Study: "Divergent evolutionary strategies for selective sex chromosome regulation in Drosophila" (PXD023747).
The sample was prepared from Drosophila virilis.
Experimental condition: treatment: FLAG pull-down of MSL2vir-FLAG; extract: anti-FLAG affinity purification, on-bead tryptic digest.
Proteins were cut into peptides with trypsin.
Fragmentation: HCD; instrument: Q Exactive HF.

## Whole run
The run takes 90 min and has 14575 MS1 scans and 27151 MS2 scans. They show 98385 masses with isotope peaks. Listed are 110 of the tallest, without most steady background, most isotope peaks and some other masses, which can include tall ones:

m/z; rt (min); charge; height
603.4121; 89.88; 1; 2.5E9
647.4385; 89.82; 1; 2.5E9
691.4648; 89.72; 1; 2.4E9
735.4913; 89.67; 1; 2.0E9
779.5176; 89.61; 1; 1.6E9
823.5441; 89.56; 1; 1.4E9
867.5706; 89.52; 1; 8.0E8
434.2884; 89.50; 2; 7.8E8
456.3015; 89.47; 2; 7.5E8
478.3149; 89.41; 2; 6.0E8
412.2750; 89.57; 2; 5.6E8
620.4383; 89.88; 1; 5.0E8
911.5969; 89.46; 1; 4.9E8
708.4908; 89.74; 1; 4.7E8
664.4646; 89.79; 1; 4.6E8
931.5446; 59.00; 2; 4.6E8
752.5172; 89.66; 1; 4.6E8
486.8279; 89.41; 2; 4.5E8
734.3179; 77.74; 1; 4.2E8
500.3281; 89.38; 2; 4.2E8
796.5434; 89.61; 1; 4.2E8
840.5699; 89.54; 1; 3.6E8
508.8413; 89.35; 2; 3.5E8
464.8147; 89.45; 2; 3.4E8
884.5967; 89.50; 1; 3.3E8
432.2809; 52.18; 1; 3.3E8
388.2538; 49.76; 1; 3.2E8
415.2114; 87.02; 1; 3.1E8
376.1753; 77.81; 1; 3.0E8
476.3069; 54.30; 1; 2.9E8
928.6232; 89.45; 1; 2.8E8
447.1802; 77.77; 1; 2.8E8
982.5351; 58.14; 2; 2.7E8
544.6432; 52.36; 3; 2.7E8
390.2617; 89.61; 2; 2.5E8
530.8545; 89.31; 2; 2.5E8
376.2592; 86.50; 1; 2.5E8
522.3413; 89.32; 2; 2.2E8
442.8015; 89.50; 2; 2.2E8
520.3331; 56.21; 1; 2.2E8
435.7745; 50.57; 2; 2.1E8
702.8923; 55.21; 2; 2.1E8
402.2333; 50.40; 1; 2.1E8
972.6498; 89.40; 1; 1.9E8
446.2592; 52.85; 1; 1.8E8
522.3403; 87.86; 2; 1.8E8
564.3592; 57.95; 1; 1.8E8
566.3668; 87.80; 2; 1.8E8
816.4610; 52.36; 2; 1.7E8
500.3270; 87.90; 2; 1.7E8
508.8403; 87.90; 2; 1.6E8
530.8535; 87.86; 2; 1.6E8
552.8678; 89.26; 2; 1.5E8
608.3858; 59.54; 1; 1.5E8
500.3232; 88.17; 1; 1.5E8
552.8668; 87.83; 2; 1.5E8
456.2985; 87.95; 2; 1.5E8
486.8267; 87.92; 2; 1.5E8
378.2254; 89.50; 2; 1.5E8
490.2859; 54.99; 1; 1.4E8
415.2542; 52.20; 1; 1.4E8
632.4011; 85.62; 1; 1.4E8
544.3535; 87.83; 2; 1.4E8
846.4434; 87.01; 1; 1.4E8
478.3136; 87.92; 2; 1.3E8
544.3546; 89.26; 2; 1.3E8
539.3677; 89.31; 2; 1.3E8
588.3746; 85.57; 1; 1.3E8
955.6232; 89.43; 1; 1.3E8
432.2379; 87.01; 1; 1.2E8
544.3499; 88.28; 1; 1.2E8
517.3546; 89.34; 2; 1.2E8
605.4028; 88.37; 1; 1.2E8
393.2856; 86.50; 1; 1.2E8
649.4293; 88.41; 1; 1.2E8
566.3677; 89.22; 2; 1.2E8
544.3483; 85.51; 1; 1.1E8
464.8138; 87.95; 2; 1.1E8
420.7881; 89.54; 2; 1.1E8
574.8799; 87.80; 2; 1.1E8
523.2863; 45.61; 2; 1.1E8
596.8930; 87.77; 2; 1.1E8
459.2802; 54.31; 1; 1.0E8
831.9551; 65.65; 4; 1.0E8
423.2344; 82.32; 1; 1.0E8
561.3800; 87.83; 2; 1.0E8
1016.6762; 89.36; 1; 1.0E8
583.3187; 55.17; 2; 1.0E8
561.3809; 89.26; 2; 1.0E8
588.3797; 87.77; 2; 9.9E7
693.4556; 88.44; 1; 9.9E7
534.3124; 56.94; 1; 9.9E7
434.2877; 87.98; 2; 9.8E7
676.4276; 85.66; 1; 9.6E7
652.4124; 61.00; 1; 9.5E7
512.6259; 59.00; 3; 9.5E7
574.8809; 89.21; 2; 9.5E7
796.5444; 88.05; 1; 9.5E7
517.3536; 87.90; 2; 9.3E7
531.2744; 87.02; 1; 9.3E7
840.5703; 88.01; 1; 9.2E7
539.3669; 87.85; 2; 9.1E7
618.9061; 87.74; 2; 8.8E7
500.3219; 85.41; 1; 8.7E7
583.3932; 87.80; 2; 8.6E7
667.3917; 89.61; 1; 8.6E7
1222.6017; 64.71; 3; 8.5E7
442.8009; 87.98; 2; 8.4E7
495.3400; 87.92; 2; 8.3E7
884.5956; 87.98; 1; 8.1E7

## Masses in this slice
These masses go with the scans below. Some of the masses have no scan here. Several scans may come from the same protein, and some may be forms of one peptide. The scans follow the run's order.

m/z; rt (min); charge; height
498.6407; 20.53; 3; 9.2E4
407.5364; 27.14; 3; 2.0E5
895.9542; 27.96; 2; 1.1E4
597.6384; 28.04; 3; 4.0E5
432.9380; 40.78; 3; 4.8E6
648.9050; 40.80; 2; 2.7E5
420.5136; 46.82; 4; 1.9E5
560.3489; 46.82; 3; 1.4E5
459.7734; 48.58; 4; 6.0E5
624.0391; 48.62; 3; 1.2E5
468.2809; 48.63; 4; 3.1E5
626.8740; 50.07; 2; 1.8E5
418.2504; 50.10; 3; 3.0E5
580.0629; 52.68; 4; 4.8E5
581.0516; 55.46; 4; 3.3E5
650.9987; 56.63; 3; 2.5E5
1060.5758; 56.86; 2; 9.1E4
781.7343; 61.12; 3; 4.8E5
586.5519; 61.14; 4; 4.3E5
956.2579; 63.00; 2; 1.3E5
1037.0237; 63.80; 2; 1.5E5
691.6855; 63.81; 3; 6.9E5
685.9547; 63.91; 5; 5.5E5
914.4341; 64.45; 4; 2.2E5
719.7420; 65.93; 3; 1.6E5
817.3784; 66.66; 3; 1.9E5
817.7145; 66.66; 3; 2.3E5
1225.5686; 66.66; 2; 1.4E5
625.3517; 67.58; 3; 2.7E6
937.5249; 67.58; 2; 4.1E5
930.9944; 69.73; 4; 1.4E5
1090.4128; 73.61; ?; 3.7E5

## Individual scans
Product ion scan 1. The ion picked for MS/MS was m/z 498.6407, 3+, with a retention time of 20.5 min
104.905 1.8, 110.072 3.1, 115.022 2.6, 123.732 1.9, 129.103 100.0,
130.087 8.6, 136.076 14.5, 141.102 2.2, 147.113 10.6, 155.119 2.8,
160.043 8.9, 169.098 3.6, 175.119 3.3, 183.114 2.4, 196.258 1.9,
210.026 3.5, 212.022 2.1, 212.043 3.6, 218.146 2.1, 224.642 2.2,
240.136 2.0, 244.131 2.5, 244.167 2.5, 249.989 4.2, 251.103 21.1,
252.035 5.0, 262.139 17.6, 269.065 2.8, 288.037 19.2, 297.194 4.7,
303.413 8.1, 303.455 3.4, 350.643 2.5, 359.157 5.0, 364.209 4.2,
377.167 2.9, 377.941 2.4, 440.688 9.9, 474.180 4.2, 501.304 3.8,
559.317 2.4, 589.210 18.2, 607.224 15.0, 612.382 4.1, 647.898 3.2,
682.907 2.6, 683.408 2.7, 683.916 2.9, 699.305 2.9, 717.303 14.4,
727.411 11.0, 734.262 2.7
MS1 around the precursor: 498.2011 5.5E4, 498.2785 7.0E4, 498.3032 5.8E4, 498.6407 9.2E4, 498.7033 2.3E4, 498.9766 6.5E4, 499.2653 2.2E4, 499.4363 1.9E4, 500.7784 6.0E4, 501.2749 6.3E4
Leading candidate: KAAAPAKKPAAAAGAAK isolated at M+1
Posterior probability: 70%
Also possible: none in contention
Matched peaks: 129.103 (y1-H2O); 130.087 (y1-NH3); 147.113 (y1); 183.114 (b2-NH3); 218.146 (y2); 364.209 (y9²⁺); 559.317 (y7); 682.907 (y16²⁺); 683.408 (y16²⁺ 13C); 727.411 (y9)

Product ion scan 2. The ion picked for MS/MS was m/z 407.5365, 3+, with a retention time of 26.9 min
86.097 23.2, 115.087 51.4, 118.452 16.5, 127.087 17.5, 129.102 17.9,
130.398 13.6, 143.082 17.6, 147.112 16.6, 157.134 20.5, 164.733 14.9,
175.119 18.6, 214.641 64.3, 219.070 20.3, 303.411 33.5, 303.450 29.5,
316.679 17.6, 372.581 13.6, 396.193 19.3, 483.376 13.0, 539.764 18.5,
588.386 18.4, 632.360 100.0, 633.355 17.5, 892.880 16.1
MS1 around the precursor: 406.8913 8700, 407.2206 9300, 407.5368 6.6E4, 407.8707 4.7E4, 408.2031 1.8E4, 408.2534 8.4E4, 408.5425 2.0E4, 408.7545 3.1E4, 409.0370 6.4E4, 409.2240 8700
Leading candidate: AADTTEPMTKR
Posterior probability: 65%
Also possible: none in contention
Matched peaks: 115.087 (a2); 143.082 (b2); 175.119 (y1); 316.679 (y5²⁺); 539.764 (y9²⁺); 632.360 (y5)

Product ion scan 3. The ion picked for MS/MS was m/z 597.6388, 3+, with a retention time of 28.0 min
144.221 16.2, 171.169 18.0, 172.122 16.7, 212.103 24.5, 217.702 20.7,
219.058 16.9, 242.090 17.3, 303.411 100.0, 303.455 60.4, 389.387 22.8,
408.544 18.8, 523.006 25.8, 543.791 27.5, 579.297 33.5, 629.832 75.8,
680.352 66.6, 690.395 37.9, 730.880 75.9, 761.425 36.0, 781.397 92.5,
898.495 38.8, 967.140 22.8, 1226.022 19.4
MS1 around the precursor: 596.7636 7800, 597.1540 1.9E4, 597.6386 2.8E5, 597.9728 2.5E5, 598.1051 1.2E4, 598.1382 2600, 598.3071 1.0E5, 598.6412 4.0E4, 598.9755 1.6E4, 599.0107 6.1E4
Leading candidate: ASATTTTATSHATAAGSKR
Posterior probability: 99%
Also possible: none in contention
Matched peaks: 212.103 (b3-H2O); 543.791 (y11²⁺); 579.297 (y12²⁺); 629.832 (y13²⁺); 680.352 (y14²⁺); 690.395 (y7); 730.880 (y15²⁺); 761.425 (y8); 781.397 (y16²⁺); 898.495 (y9)

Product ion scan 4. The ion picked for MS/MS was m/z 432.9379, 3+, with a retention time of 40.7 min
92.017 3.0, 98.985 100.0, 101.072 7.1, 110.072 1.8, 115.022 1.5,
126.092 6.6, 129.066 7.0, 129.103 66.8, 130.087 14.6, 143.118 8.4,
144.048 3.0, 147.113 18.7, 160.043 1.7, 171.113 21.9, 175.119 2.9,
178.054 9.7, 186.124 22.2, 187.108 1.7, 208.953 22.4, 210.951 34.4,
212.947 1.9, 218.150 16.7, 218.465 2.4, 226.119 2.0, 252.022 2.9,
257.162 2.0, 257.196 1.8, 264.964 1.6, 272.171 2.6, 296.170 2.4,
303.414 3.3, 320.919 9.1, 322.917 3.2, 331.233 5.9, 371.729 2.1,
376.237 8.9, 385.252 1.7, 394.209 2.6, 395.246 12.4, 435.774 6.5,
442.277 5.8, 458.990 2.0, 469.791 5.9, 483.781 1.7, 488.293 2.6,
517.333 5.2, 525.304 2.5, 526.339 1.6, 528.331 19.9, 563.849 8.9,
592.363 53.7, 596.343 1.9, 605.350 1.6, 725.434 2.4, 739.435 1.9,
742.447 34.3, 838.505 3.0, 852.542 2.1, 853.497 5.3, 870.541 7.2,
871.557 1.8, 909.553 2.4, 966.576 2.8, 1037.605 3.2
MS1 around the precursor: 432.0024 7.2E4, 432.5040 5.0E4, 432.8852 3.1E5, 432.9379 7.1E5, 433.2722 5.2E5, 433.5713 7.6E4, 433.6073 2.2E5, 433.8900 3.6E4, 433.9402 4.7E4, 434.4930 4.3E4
Leading candidate: LGAGKKPQSVLAK
Posterior probability: 99%
Also possible: none in contention
Matched peaks: 101.072 (Q immonium); 129.103 (y1-H2O); 130.087 (y1-NH3); 143.118 (a2); 147.113 (y1); 171.113 (b2); 218.150 (y2); 257.162 (int. AGK); 331.233 (y3); 371.729 (y7²⁺); 376.237 (y11³⁺); 395.246 (y12³⁺); 435.774 (y8²⁺); 483.781 (b10²⁺); 517.333 (y5); 525.304 (int. PQSVL); 528.331 (y10²⁺); 563.849 (y11²⁺); 592.363 (y12²⁺); 596.343 (int. PQSVLA); 742.447 (y7); 852.542 (y8-H2O); 870.541 (y8); 966.576 (b10)

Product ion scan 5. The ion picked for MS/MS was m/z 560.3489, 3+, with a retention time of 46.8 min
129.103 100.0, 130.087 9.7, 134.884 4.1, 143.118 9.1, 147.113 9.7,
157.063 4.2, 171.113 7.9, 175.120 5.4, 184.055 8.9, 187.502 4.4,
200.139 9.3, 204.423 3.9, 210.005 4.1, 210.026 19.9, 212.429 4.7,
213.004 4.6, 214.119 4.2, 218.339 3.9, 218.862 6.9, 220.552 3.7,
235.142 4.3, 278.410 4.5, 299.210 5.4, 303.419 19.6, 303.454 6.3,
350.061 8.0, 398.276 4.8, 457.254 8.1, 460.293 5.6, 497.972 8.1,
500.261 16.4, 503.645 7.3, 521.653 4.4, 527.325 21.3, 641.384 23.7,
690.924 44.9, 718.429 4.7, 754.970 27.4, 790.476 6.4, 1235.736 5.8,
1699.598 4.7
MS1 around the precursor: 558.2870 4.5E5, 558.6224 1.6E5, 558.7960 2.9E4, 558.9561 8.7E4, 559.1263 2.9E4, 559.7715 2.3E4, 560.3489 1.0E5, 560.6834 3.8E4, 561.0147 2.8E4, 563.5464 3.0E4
Leading candidate: VAKVNILIRPDGQKK
Posterior probability: 90%
Also possible: none in contention
Matched peaks: 129.103 (y1-H2O); 130.087 (y1-NH3); 143.118 (a2); 147.113 (y1); 171.113 (b2); 299.210 (b3); 398.276 (b4); 460.293 (y4); 527.325 (y14³⁺); 641.384 (y11²⁺); 690.924 (y12²⁺); 754.970 (y13²⁺); 790.476 (y14²⁺)

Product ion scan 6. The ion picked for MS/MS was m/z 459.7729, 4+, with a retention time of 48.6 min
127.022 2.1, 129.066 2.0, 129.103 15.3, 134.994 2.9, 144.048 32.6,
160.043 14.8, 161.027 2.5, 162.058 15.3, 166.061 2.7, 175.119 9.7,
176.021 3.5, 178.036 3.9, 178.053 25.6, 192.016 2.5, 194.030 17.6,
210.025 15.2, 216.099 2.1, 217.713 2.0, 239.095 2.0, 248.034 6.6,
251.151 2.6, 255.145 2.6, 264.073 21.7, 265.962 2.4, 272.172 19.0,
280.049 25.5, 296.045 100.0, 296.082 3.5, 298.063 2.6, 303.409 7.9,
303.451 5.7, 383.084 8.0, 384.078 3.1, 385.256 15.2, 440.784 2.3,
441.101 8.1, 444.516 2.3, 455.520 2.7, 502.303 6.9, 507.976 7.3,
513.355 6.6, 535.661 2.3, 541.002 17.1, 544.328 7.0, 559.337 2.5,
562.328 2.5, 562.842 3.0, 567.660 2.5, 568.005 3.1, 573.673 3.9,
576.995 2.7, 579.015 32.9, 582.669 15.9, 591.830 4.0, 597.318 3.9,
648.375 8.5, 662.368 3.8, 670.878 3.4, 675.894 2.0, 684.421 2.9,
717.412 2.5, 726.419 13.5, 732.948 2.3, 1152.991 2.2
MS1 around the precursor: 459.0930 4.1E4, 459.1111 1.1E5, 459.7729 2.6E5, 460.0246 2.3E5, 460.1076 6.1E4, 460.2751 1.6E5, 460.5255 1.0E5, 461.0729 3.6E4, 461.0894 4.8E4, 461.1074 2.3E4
Leading candidate: TNVHFRRPTTLKLPR
Posterior probability: 99%
Also possible: none in contention
Matched peaks: 175.119 (y1); 216.099 (b2); 255.145 (y2-NH3); 272.172 (y2); 385.256 (y3); 455.520 (precursor-NH3⁴⁺); 507.976 (y12³⁺); 513.355 (y4); 541.002 (y13³⁺); 579.015 (y14³⁺); 597.318 (b10-NH3²⁺); 662.368 (b11²⁺); 684.421 (y11-NH3²⁺); 717.412 (b12-H2O²⁺); 726.419 (b12²⁺)

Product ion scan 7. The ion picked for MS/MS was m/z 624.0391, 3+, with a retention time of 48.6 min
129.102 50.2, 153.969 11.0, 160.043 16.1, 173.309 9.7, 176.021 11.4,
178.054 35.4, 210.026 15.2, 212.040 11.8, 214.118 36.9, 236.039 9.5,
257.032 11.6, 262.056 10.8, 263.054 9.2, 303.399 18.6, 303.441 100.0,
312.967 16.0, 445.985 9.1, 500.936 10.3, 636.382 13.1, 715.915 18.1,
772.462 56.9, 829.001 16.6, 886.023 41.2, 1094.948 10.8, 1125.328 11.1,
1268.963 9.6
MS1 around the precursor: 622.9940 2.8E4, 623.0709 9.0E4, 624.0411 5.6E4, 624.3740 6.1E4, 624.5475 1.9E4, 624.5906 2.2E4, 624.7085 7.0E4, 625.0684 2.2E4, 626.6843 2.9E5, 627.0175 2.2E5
Leading candidate: VNILIRPDGQKKAYVR
Posterior probability: 90%
Also possible: none in contention
Matched peaks: 214.118 (b2); 636.382 (y5); 715.915 (y12²⁺); 772.462 (y13²⁺); 829.001 (y14²⁺); 886.023 (y15²⁺)

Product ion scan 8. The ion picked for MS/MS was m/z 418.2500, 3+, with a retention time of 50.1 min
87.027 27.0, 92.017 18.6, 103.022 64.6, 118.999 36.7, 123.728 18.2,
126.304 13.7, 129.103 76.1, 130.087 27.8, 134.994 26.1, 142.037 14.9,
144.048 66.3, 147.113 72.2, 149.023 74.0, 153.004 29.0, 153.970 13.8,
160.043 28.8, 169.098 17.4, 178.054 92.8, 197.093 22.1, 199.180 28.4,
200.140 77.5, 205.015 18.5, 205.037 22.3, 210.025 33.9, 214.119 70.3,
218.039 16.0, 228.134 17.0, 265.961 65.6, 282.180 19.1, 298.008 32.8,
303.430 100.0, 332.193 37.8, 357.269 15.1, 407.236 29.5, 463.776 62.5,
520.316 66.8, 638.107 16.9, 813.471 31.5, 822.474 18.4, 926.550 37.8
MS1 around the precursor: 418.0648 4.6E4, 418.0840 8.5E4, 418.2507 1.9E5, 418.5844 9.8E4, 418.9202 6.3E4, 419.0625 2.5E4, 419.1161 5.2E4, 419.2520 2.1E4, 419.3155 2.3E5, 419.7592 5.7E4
Relative to scan 7, this peptide measures about 617.37 Da lighter. Shared peaks include scan 7's b2. Shifted by that mass, divided by the ion's charge: scan 7's y12²⁺ to 407.236 (y7²⁺ here), y13²⁺ to 463.776 (y8²⁺ here), y14²⁺ to 520.316 (y9²⁺ here).
Leading candidate: VNILIRPDGQK
Posterior probability: 99%
Also possible: none in contention
Matched peaks: 129.103 (y1-H2O); 130.087 (y1-NH3); 147.113 (y1); 197.093 (b2-NH3); 214.119 (b2); 332.193 (y3); 407.236 (y7²⁺); 463.776 (y8²⁺); 520.316 (y9²⁺); 813.471 (y7); 926.550 (y8)

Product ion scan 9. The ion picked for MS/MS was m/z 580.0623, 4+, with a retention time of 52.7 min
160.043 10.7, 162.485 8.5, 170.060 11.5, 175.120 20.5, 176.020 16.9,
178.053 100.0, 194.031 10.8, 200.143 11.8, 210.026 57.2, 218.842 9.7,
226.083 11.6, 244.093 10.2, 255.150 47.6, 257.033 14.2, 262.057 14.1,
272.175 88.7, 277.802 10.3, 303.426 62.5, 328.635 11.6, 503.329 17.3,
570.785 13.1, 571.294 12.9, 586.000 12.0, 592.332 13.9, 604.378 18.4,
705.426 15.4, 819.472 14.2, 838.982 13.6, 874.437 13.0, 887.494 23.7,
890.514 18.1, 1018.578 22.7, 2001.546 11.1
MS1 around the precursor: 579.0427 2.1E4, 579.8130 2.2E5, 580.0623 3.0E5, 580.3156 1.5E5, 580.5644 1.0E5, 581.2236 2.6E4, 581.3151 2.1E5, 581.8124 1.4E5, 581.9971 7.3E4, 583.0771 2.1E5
Leading candidate: WLQDPSTTKLQGAANTTSLKR isolated at M+1
Posterior probability: 85%
Also possible: none in contention
Matched peaks: 175.120 (y1); 272.175 (a2); 503.329 (y4); 604.378 (y5); 705.426 (y6); 819.472 (y7); 838.982 (y16²⁺); 887.494 (y17²⁺); 890.514 (y8); 1018.578 (y10)

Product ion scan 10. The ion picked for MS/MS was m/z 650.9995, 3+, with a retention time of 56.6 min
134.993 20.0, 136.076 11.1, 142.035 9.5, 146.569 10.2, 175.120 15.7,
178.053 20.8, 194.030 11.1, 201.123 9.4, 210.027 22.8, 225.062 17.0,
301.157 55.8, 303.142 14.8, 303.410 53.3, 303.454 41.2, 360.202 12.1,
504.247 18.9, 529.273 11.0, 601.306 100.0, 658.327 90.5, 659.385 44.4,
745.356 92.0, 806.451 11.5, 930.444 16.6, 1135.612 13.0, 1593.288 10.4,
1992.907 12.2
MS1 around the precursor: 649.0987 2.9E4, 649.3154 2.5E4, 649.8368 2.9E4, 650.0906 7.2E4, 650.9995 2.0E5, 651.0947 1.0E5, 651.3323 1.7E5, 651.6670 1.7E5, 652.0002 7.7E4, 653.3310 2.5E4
Leading candidate: KGFVNIFNTGGASGPGSGQR
Posterior probability: 99%
Also possible: none in contention
Matched peaks: 175.120 (y1); 301.157 (y6²⁺); 360.202 (y3); 504.247 (y5); 529.273 (b5-NH3); 601.306 (y6); 658.327 (y7); 659.385 (b6); 745.356 (y8); 806.451 (b7); 930.444 (y11); 1135.612 (b11)

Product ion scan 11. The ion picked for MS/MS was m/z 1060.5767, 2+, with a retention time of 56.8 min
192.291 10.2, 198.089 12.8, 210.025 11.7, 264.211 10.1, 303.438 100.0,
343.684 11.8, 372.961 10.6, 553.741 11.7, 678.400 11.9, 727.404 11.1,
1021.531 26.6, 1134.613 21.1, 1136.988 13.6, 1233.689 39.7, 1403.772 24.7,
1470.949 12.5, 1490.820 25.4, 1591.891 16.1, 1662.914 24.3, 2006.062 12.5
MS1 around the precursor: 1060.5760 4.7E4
Leading candidate: VANTAATSGIVLTSQTSTGALR isolated at M+1
Posterior probability: 90%
Also possible: none in contention
Matched peaks: 1021.531 (y10); 1134.613 (y11); 1233.689 (y12); 1403.772 (y14); 1490.820 (y15); 1591.891 (y16); 1662.914 (y17)

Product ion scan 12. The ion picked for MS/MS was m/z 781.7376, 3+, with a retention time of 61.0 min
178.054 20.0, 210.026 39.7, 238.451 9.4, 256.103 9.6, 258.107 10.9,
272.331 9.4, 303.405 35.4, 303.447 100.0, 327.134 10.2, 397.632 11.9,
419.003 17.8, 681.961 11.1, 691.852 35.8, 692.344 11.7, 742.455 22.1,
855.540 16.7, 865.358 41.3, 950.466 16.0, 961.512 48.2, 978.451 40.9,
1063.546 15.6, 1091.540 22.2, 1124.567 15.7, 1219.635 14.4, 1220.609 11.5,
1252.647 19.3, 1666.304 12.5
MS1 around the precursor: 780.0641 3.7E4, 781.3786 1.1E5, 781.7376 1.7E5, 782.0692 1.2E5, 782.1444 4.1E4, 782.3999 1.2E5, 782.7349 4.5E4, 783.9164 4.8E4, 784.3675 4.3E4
Leading candidate: NRMDAYNIIKYPLTTEAAMK
Posterior probability: 90%
Also possible: none in contention
Matched peaks: 691.852 (b11²⁺); 865.358 (b7); 961.512 (y9); 978.451 (b8); 1063.546 (a9); 1091.540 (b9); 1124.567 (y10); 1219.635 (b10); 1252.647 (y11)

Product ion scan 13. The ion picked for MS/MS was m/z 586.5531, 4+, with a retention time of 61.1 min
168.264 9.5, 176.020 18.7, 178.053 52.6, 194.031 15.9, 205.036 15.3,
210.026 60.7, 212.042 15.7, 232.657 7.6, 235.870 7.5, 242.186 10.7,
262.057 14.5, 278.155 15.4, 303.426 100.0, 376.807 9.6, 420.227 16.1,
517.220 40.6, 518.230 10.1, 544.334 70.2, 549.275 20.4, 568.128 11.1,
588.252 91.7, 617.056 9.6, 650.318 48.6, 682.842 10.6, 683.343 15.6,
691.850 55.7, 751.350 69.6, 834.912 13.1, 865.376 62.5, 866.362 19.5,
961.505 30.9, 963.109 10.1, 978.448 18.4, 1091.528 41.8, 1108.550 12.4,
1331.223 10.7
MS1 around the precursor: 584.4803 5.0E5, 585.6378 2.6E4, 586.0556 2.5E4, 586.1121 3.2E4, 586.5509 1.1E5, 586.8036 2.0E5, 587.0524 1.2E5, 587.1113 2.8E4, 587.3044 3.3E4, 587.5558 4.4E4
The same neutral mass as scan 12, at another charge and at about the same time. Shared peaks include scan 12's b7, b8, b9, b11²⁺ and y9.
Leading candidate: NRMDAYNIIKYPLTTEAAMK
Posterior probability: 99%
Also possible: none in contention
Matched peaks: 242.186 (int. IK); 278.155 (y2); 420.227 (y4); 517.220 (b4); 549.275 (y5); 588.252 (b5); 650.318 (y6); 682.842 (b11-H2O²⁺); 683.343 (b11-NH3²⁺); 691.850 (b11²⁺); 865.376 (b7); 961.505 (y9); 978.448 (b8); 1091.528 (b9)

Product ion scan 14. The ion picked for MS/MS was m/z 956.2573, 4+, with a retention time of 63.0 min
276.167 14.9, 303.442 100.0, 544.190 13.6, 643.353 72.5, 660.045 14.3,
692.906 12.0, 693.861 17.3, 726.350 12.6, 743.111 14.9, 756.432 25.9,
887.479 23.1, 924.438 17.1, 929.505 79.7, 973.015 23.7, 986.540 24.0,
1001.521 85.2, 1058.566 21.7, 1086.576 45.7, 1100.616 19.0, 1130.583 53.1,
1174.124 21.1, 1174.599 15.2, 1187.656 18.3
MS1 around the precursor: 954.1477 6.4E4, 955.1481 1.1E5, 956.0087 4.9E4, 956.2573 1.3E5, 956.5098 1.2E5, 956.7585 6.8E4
Leading candidate: TAVYIGGKPVTVMSASSGIGSPGSSSTNKLVMLPGATAAR isolated at M+1
Posterior probability: 60%
Also possible: none in contention
Matched peaks: 643.353 (y7); 756.432 (y8); 887.479 (y9); 929.505 (y19²⁺); 973.015 (y20²⁺); 986.540 (y10); 1001.521 (y21²⁺); 1086.576 (y23²⁺)

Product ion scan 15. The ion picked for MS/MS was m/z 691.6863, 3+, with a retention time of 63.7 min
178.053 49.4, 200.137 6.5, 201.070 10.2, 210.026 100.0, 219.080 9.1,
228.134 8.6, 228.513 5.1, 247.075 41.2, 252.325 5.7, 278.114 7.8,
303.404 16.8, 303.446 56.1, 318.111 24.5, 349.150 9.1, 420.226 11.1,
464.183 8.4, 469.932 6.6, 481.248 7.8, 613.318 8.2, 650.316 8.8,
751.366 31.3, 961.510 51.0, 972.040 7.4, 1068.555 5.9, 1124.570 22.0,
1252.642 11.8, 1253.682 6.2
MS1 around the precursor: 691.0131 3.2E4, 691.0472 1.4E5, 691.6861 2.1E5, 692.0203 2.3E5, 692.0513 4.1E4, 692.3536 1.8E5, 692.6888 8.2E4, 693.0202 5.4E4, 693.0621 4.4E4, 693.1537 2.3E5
Relative to scan 13, this peptide measures about 270.15 Da lighter. Recurring here: that scan's y4, y6 and y9. Moved by the same mass: that scan's b4 to 247.075 (b2 here), b5 to 318.111 (b3 here).
Leading candidate: MDAYNIIKYPLTTEAAMK
Posterior probability: 90%
Also possible: none in contention
Matched peaks: 200.137 (int. NI-CO); 219.080 (a2); 228.134 (int. NI); 247.075 (b2); 278.114 (int. YN); 318.111 (b3); 349.150 (int. AYN); 420.226 (y4); 481.248 (y9²⁺); 613.318 (int. PLTTEA); 650.316 (y6); 751.366 (y7); 961.510 (y9); 1124.570 (y10); 1252.642 (y11)

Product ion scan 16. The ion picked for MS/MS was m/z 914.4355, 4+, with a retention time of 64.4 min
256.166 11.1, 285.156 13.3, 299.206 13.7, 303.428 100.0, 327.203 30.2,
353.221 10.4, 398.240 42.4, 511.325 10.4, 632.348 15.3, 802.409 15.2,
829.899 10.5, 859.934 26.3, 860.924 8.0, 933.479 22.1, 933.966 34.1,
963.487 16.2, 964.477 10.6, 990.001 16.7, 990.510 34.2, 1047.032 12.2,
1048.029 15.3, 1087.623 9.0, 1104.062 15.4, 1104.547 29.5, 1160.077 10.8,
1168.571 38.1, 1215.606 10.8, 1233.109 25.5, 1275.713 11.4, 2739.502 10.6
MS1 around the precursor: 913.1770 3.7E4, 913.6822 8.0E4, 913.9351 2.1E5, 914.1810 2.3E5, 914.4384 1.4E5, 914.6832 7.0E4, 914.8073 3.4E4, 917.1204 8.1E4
Leading candidate: AAALAIMDDDNSQENNLFDNIRAADTTEPMTKR isolated at M+3
Posterior probability: 85%
Also possible: none in contention
Matched peaks: 256.166 (int. AAL); 299.206 (a4); 327.203 (b4); 398.240 (b5); 511.325 (b6); 632.348 (y5); 802.409 (y14²⁺); 859.934 (y15²⁺); 933.479 (y16²⁺); 963.487 (y8); 990.001 (y17²⁺); 990.510 (y17²⁺ 13C); 1047.032 (y18²⁺); 1104.062 (y19²⁺); 1160.077 (y20-NH3²⁺); 1168.571 (y20²⁺)

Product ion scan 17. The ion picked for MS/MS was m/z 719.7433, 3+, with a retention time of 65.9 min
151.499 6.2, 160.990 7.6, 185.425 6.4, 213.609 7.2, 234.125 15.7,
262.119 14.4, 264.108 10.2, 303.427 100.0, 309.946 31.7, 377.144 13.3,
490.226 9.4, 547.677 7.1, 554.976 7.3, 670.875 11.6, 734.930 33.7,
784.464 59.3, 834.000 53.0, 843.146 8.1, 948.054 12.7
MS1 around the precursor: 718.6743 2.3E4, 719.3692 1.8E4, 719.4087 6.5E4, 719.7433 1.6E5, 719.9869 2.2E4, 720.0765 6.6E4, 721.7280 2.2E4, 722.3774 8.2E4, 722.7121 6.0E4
Leading candidate: NFDIVVKSPELLEIVRER isolated at M+1
Posterior probability: 90%
Also possible: none in contention
Matched peaks: 234.125 (a2); 262.119 (b2); 377.144 (b3); 490.226 (b4); 670.875 (y11²⁺); 734.930 (y12²⁺); 784.464 (y13²⁺); 834.000 (y14²⁺); 948.054 (y16²⁺)

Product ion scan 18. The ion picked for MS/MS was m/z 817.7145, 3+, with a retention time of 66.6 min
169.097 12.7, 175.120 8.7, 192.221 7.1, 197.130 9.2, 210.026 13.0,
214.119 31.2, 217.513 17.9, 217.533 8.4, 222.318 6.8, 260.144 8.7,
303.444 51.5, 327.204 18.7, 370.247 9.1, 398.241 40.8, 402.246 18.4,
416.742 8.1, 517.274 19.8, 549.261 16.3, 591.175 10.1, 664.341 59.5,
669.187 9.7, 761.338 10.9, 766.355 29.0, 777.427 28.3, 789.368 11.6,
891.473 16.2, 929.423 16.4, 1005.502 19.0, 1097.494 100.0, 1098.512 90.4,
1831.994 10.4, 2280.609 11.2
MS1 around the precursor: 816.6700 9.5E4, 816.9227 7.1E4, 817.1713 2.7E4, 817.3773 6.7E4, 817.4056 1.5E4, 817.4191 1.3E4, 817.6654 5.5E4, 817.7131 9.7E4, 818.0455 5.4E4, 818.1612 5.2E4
Leading candidate: AAALAIMDDDNSQENNLFDNIR isolated at M+1
Posterior probability: 85%
Also possible: none in contention
Matched peaks: 175.120 (y1); 214.119 (b3); 327.204 (b4); 370.247 (a5); 398.241 (b5); 402.246 (y3); 517.274 (y4); 664.341 (y5); 777.427 (y6); 891.473 (y7); 1005.502 (y8)

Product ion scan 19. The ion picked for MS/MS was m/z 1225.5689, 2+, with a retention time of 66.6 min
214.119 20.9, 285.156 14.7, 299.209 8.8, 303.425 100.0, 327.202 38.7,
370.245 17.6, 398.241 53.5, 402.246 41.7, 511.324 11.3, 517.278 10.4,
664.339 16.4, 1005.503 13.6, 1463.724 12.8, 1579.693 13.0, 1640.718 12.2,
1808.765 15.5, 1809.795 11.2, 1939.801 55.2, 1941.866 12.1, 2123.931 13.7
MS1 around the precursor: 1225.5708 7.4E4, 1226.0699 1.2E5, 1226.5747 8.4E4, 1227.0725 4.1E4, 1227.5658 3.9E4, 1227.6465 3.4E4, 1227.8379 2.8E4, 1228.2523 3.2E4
Leading candidate: AAALAIMDDDNSQENNLFDNIR
Posterior probability: 90%
Also possible: none in contention
Matched peaks: 214.119 (b3); 299.209 (a4); 327.202 (b4); 370.245 (a5); 398.241 (b5); 402.246 (y3); 511.324 (b6); 517.278 (y4); 664.339 (y5); 1005.503 (y8); 1808.765 (y15); 1939.801 (y16); 2123.931 (y18)

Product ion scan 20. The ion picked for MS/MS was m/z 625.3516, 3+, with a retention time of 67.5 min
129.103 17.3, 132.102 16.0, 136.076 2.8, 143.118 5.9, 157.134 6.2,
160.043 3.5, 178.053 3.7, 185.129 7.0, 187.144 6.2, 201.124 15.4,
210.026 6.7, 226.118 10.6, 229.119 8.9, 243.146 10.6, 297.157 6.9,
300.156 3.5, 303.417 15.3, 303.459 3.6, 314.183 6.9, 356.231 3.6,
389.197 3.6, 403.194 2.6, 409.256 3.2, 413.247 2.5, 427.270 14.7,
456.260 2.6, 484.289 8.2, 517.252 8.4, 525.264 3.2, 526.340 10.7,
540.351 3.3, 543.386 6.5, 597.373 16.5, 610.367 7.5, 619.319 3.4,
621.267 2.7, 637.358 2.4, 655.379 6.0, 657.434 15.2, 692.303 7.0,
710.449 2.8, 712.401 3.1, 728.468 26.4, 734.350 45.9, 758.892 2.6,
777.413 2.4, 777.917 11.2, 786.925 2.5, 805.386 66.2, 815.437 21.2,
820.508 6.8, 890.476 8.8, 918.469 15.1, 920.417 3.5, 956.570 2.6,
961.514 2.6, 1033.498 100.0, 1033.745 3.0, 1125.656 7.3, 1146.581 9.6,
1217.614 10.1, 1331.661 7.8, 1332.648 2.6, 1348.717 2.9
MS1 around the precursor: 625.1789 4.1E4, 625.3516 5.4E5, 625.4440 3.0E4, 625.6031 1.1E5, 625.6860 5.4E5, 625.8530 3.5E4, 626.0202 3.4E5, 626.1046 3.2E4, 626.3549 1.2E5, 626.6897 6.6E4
Leading candidate: LARDYDALDIANKIGII
Posterior probability: 99%
Also possible: none in contention
Matched peaks: 132.102 (y1); 136.076 (Y immonium); 157.134 (a2); 185.129 (b2); 201.124 (int. LD-CO); 229.119 (int. LD); 243.146 (int. NK); 300.156 (int. DAL); 314.183 (int. ANK); 356.231 (int. NKI); 403.194 (b7²⁺); 427.270 (int. IANK); 456.260 (b4); 517.252 (b9²⁺); 543.386 (y5); 619.319 (b5); 657.434 (y6); 728.468 (y7); 734.350 (b6); 758.892 (y14-NH3²⁺); 777.917 (b14-H2O²⁺); 786.925 (b14²⁺); 805.386 (b7); 815.437 (b15²⁺); 890.476 (a8); 918.469 (b8); 956.570 (y9); 1033.498 (b9); 1146.581 (b10); 1217.614 (b11); 1331.661 (b12)

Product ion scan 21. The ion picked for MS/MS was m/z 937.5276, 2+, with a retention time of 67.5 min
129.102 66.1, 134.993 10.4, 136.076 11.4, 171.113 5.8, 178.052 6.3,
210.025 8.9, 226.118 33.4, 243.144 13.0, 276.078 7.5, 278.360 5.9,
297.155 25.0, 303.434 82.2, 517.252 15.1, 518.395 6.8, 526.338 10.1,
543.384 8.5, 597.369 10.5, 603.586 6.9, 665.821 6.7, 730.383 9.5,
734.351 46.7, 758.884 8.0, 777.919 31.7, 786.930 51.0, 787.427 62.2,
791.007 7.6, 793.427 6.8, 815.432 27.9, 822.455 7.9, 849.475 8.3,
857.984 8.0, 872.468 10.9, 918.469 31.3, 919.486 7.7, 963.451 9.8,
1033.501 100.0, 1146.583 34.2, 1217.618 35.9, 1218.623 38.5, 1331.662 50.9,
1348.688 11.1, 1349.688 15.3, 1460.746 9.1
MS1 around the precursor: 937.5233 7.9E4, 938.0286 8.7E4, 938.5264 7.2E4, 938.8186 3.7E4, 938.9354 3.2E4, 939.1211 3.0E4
The same neutral mass as scan 20, at another charge and at about the same time. Recurring here: scan 20's b9, b9²⁺, b10, b11, b12, b14²⁺, b15²⁺ and y5.
Leading candidate: LARDYDALDIANKIGII
Posterior probability: 99%
Also possible: none in contention
Matched peaks: 136.076 (Y immonium); 171.113 (int. IG); 243.144 (int. NK); 517.252 (b9²⁺); 543.384 (y5); 730.383 (b13²⁺); 734.351 (b6); 777.919 (b14-H2O²⁺); 786.930 (b14²⁺); 787.427 (b14²⁺ 13C); 815.432 (b15²⁺); 872.468 (y16-NH3²⁺); 918.469 (b8); 1033.501 (b9); 1146.583 (b10); 1217.618 (b11); 1218.623 (b11 13C); 1331.662 (b12)

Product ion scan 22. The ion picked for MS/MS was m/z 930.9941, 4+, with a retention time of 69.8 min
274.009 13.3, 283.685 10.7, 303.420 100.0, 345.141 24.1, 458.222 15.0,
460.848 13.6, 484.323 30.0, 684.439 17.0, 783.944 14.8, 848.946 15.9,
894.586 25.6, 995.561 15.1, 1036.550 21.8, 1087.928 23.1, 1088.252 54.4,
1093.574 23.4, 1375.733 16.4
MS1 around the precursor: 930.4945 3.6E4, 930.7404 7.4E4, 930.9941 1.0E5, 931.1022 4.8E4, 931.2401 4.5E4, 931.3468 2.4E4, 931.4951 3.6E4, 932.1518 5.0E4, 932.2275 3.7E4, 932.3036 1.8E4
Leading candidate: SGEALGISGSIFKDTAISTTSESDLDKNPLSIPVLR isolated at M+2
Posterior probability: 60%
Also possible: none in contention
Matched peaks: 345.141 (b4); 458.222 (b5); 484.323 (y4); 684.439 (y6); 783.944 (y14²⁺); 894.586 (y8); 1036.550 (y19²⁺); 1087.928 (y31³⁺)

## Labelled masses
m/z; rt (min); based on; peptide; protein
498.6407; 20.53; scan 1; KAAAPAKKPAAAAGAAK isolated at M+1 (uncertain); Large ribosomal subunit protein uL23 N-terminal domain-containing protein (B4LBU6), if the peptide is right
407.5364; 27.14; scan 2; AADTTEPMTKR (uncertain); Uncharacterized protein, isoform A (B4LKV8), if the peptide is right
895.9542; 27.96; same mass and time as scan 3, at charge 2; ASATTTTATSHATAAGSKR; Uncharacterized protein, isoform A (B4LKV8)
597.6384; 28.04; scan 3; ASATTTTATSHATAAGSKR; Uncharacterized protein, isoform A (B4LKV8)
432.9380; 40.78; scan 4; LGAGKKPQSVLAK; Large ribosomal subunit protein uL23 N-terminal domain-containing protein (B4LBU6)
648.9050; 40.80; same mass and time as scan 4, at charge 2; LGAGKKPQSVLAK; Large ribosomal subunit protein uL23 N-terminal domain-containing protein (B4LBU6)
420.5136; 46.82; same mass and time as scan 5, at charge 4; VAKVNILIRPDGQKK; Large ribosomal subunit protein uL23 N-terminal domain-containing protein (B4LBU6)
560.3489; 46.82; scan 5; VAKVNILIRPDGQKK; Large ribosomal subunit protein uL23 N-terminal domain-containing protein (B4LBU6)
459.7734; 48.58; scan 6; TNVHFRRPTTLKLPR; Large ribosomal subunit protein uL23 N-terminal domain-containing protein (B4LBU6)
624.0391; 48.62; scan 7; VNILIRPDGQKKAYVR; Large ribosomal subunit protein uL23 N-terminal domain-containing protein (B4LBU6)
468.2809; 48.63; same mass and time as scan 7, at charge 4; VNILIRPDGQKKAYVR; Large ribosomal subunit protein uL23 N-terminal domain-containing protein (B4LBU6)
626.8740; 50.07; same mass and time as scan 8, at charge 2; VNILIRPDGQK; Large ribosomal subunit protein uL23 N-terminal domain-containing protein (B4LBU6)
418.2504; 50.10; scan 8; VNILIRPDGQK; Large ribosomal subunit protein uL23 N-terminal domain-containing protein (B4LBU6)
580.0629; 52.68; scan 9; WLQDPSTTKLQGAANTTSLKR isolated at M+1; Uncharacterized protein, isoform C (B4MF53)
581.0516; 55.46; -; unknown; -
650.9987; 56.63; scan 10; KGFVNIFNTGGASGPGSGQR; Uncharacterized protein, isoform C (B4MF53)
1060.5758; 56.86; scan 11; VANTAATSGIVLTSQTSTGALR isolated at M+1; Uncharacterized protein, isoform C (B4MF53)
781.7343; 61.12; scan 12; NRMDAYNIIKYPLTTEAAMK; Large ribosomal subunit protein uL23 N-terminal domain-containing protein (B4LBU6)
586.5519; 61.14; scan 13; NRMDAYNIIKYPLTTEAAMK; Large ribosomal subunit protein uL23 N-terminal domain-containing protein (B4LBU6)
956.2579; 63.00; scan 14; TAVYIGGKPVTVMSASSGIGSPGSSSTNKLVMLPGATAAR isolated at M+1 (uncertain); Uncharacterized protein, isoform C (B4MF53), if the peptide is right
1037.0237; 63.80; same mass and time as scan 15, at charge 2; MDAYNIIKYPLTTEAAMK; Large ribosomal subunit protein uL23 N-terminal domain-containing protein (B4LBU6)
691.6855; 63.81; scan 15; MDAYNIIKYPLTTEAAMK; Large ribosomal subunit protein uL23 N-terminal domain-containing protein (B4LBU6)
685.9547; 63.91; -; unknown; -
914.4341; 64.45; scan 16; AAALAIMDDDNSQENNLFDNIRAADTTEPMTKR isolated at M+3; Uncharacterized protein, isoform A (B4LKV8)
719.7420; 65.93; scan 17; NFDIVVKSPELLEIVRER isolated at M+1; Uncharacterized protein, isoform A (B4LKV8)
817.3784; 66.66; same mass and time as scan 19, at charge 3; AAALAIMDDDNSQENNLFDNIR; Uncharacterized protein, isoform A (B4LKV8)
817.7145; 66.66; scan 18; AAALAIMDDDNSQENNLFDNIR isolated at M+1; Uncharacterized protein, isoform A (B4LKV8)
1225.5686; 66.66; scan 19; AAALAIMDDDNSQENNLFDNIR; Uncharacterized protein, isoform A (B4LKV8)
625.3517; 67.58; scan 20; LARDYDALDIANKIGII; Large ribosomal subunit protein uL23 N-terminal domain-containing protein (B4LBU6)
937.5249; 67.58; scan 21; LARDYDALDIANKIGII; Large ribosomal subunit protein uL23 N-terminal domain-containing protein (B4LBU6)
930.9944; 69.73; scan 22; SGEALGISGSIFKDTAISTTSESDLDKNPLSIPVLR isolated at M+2 (uncertain); Uncharacterized protein, isoform C (B4MF53), if the peptide is right
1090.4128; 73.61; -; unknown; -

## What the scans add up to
- Scans 3, 16, 17, 18 and 19: 4 peptides of Uncharacterized protein, isoform A (Dvir\GJ20678, B4LKV8). These scans cover residues 372-389 and 1158-1209 of its 1220 residues. Scan 2 may belong here too.
- Scans 4, 5, 6, 7, 8, 12, 13, 15, 20 and 21: 8 peptides of Large ribosomal subunit protein uL23 N-terminal domain-containing protein (Dvir\GJ12535, B4LBU6). These scans cover residues 92-104, 162-176, 189-208 and 241-276 of its 276 residues. Scan 1 may belong here too.
- Scans 9, 10 and 11: 3 peptides of Uncharacterized protein, isoform C (Dvir\GJ16393, B4MF53). These scans cover residues 642-663, 1045-1064 and 1553-1573 of its 1602 residues. Scans 14 and 22 may belong here too.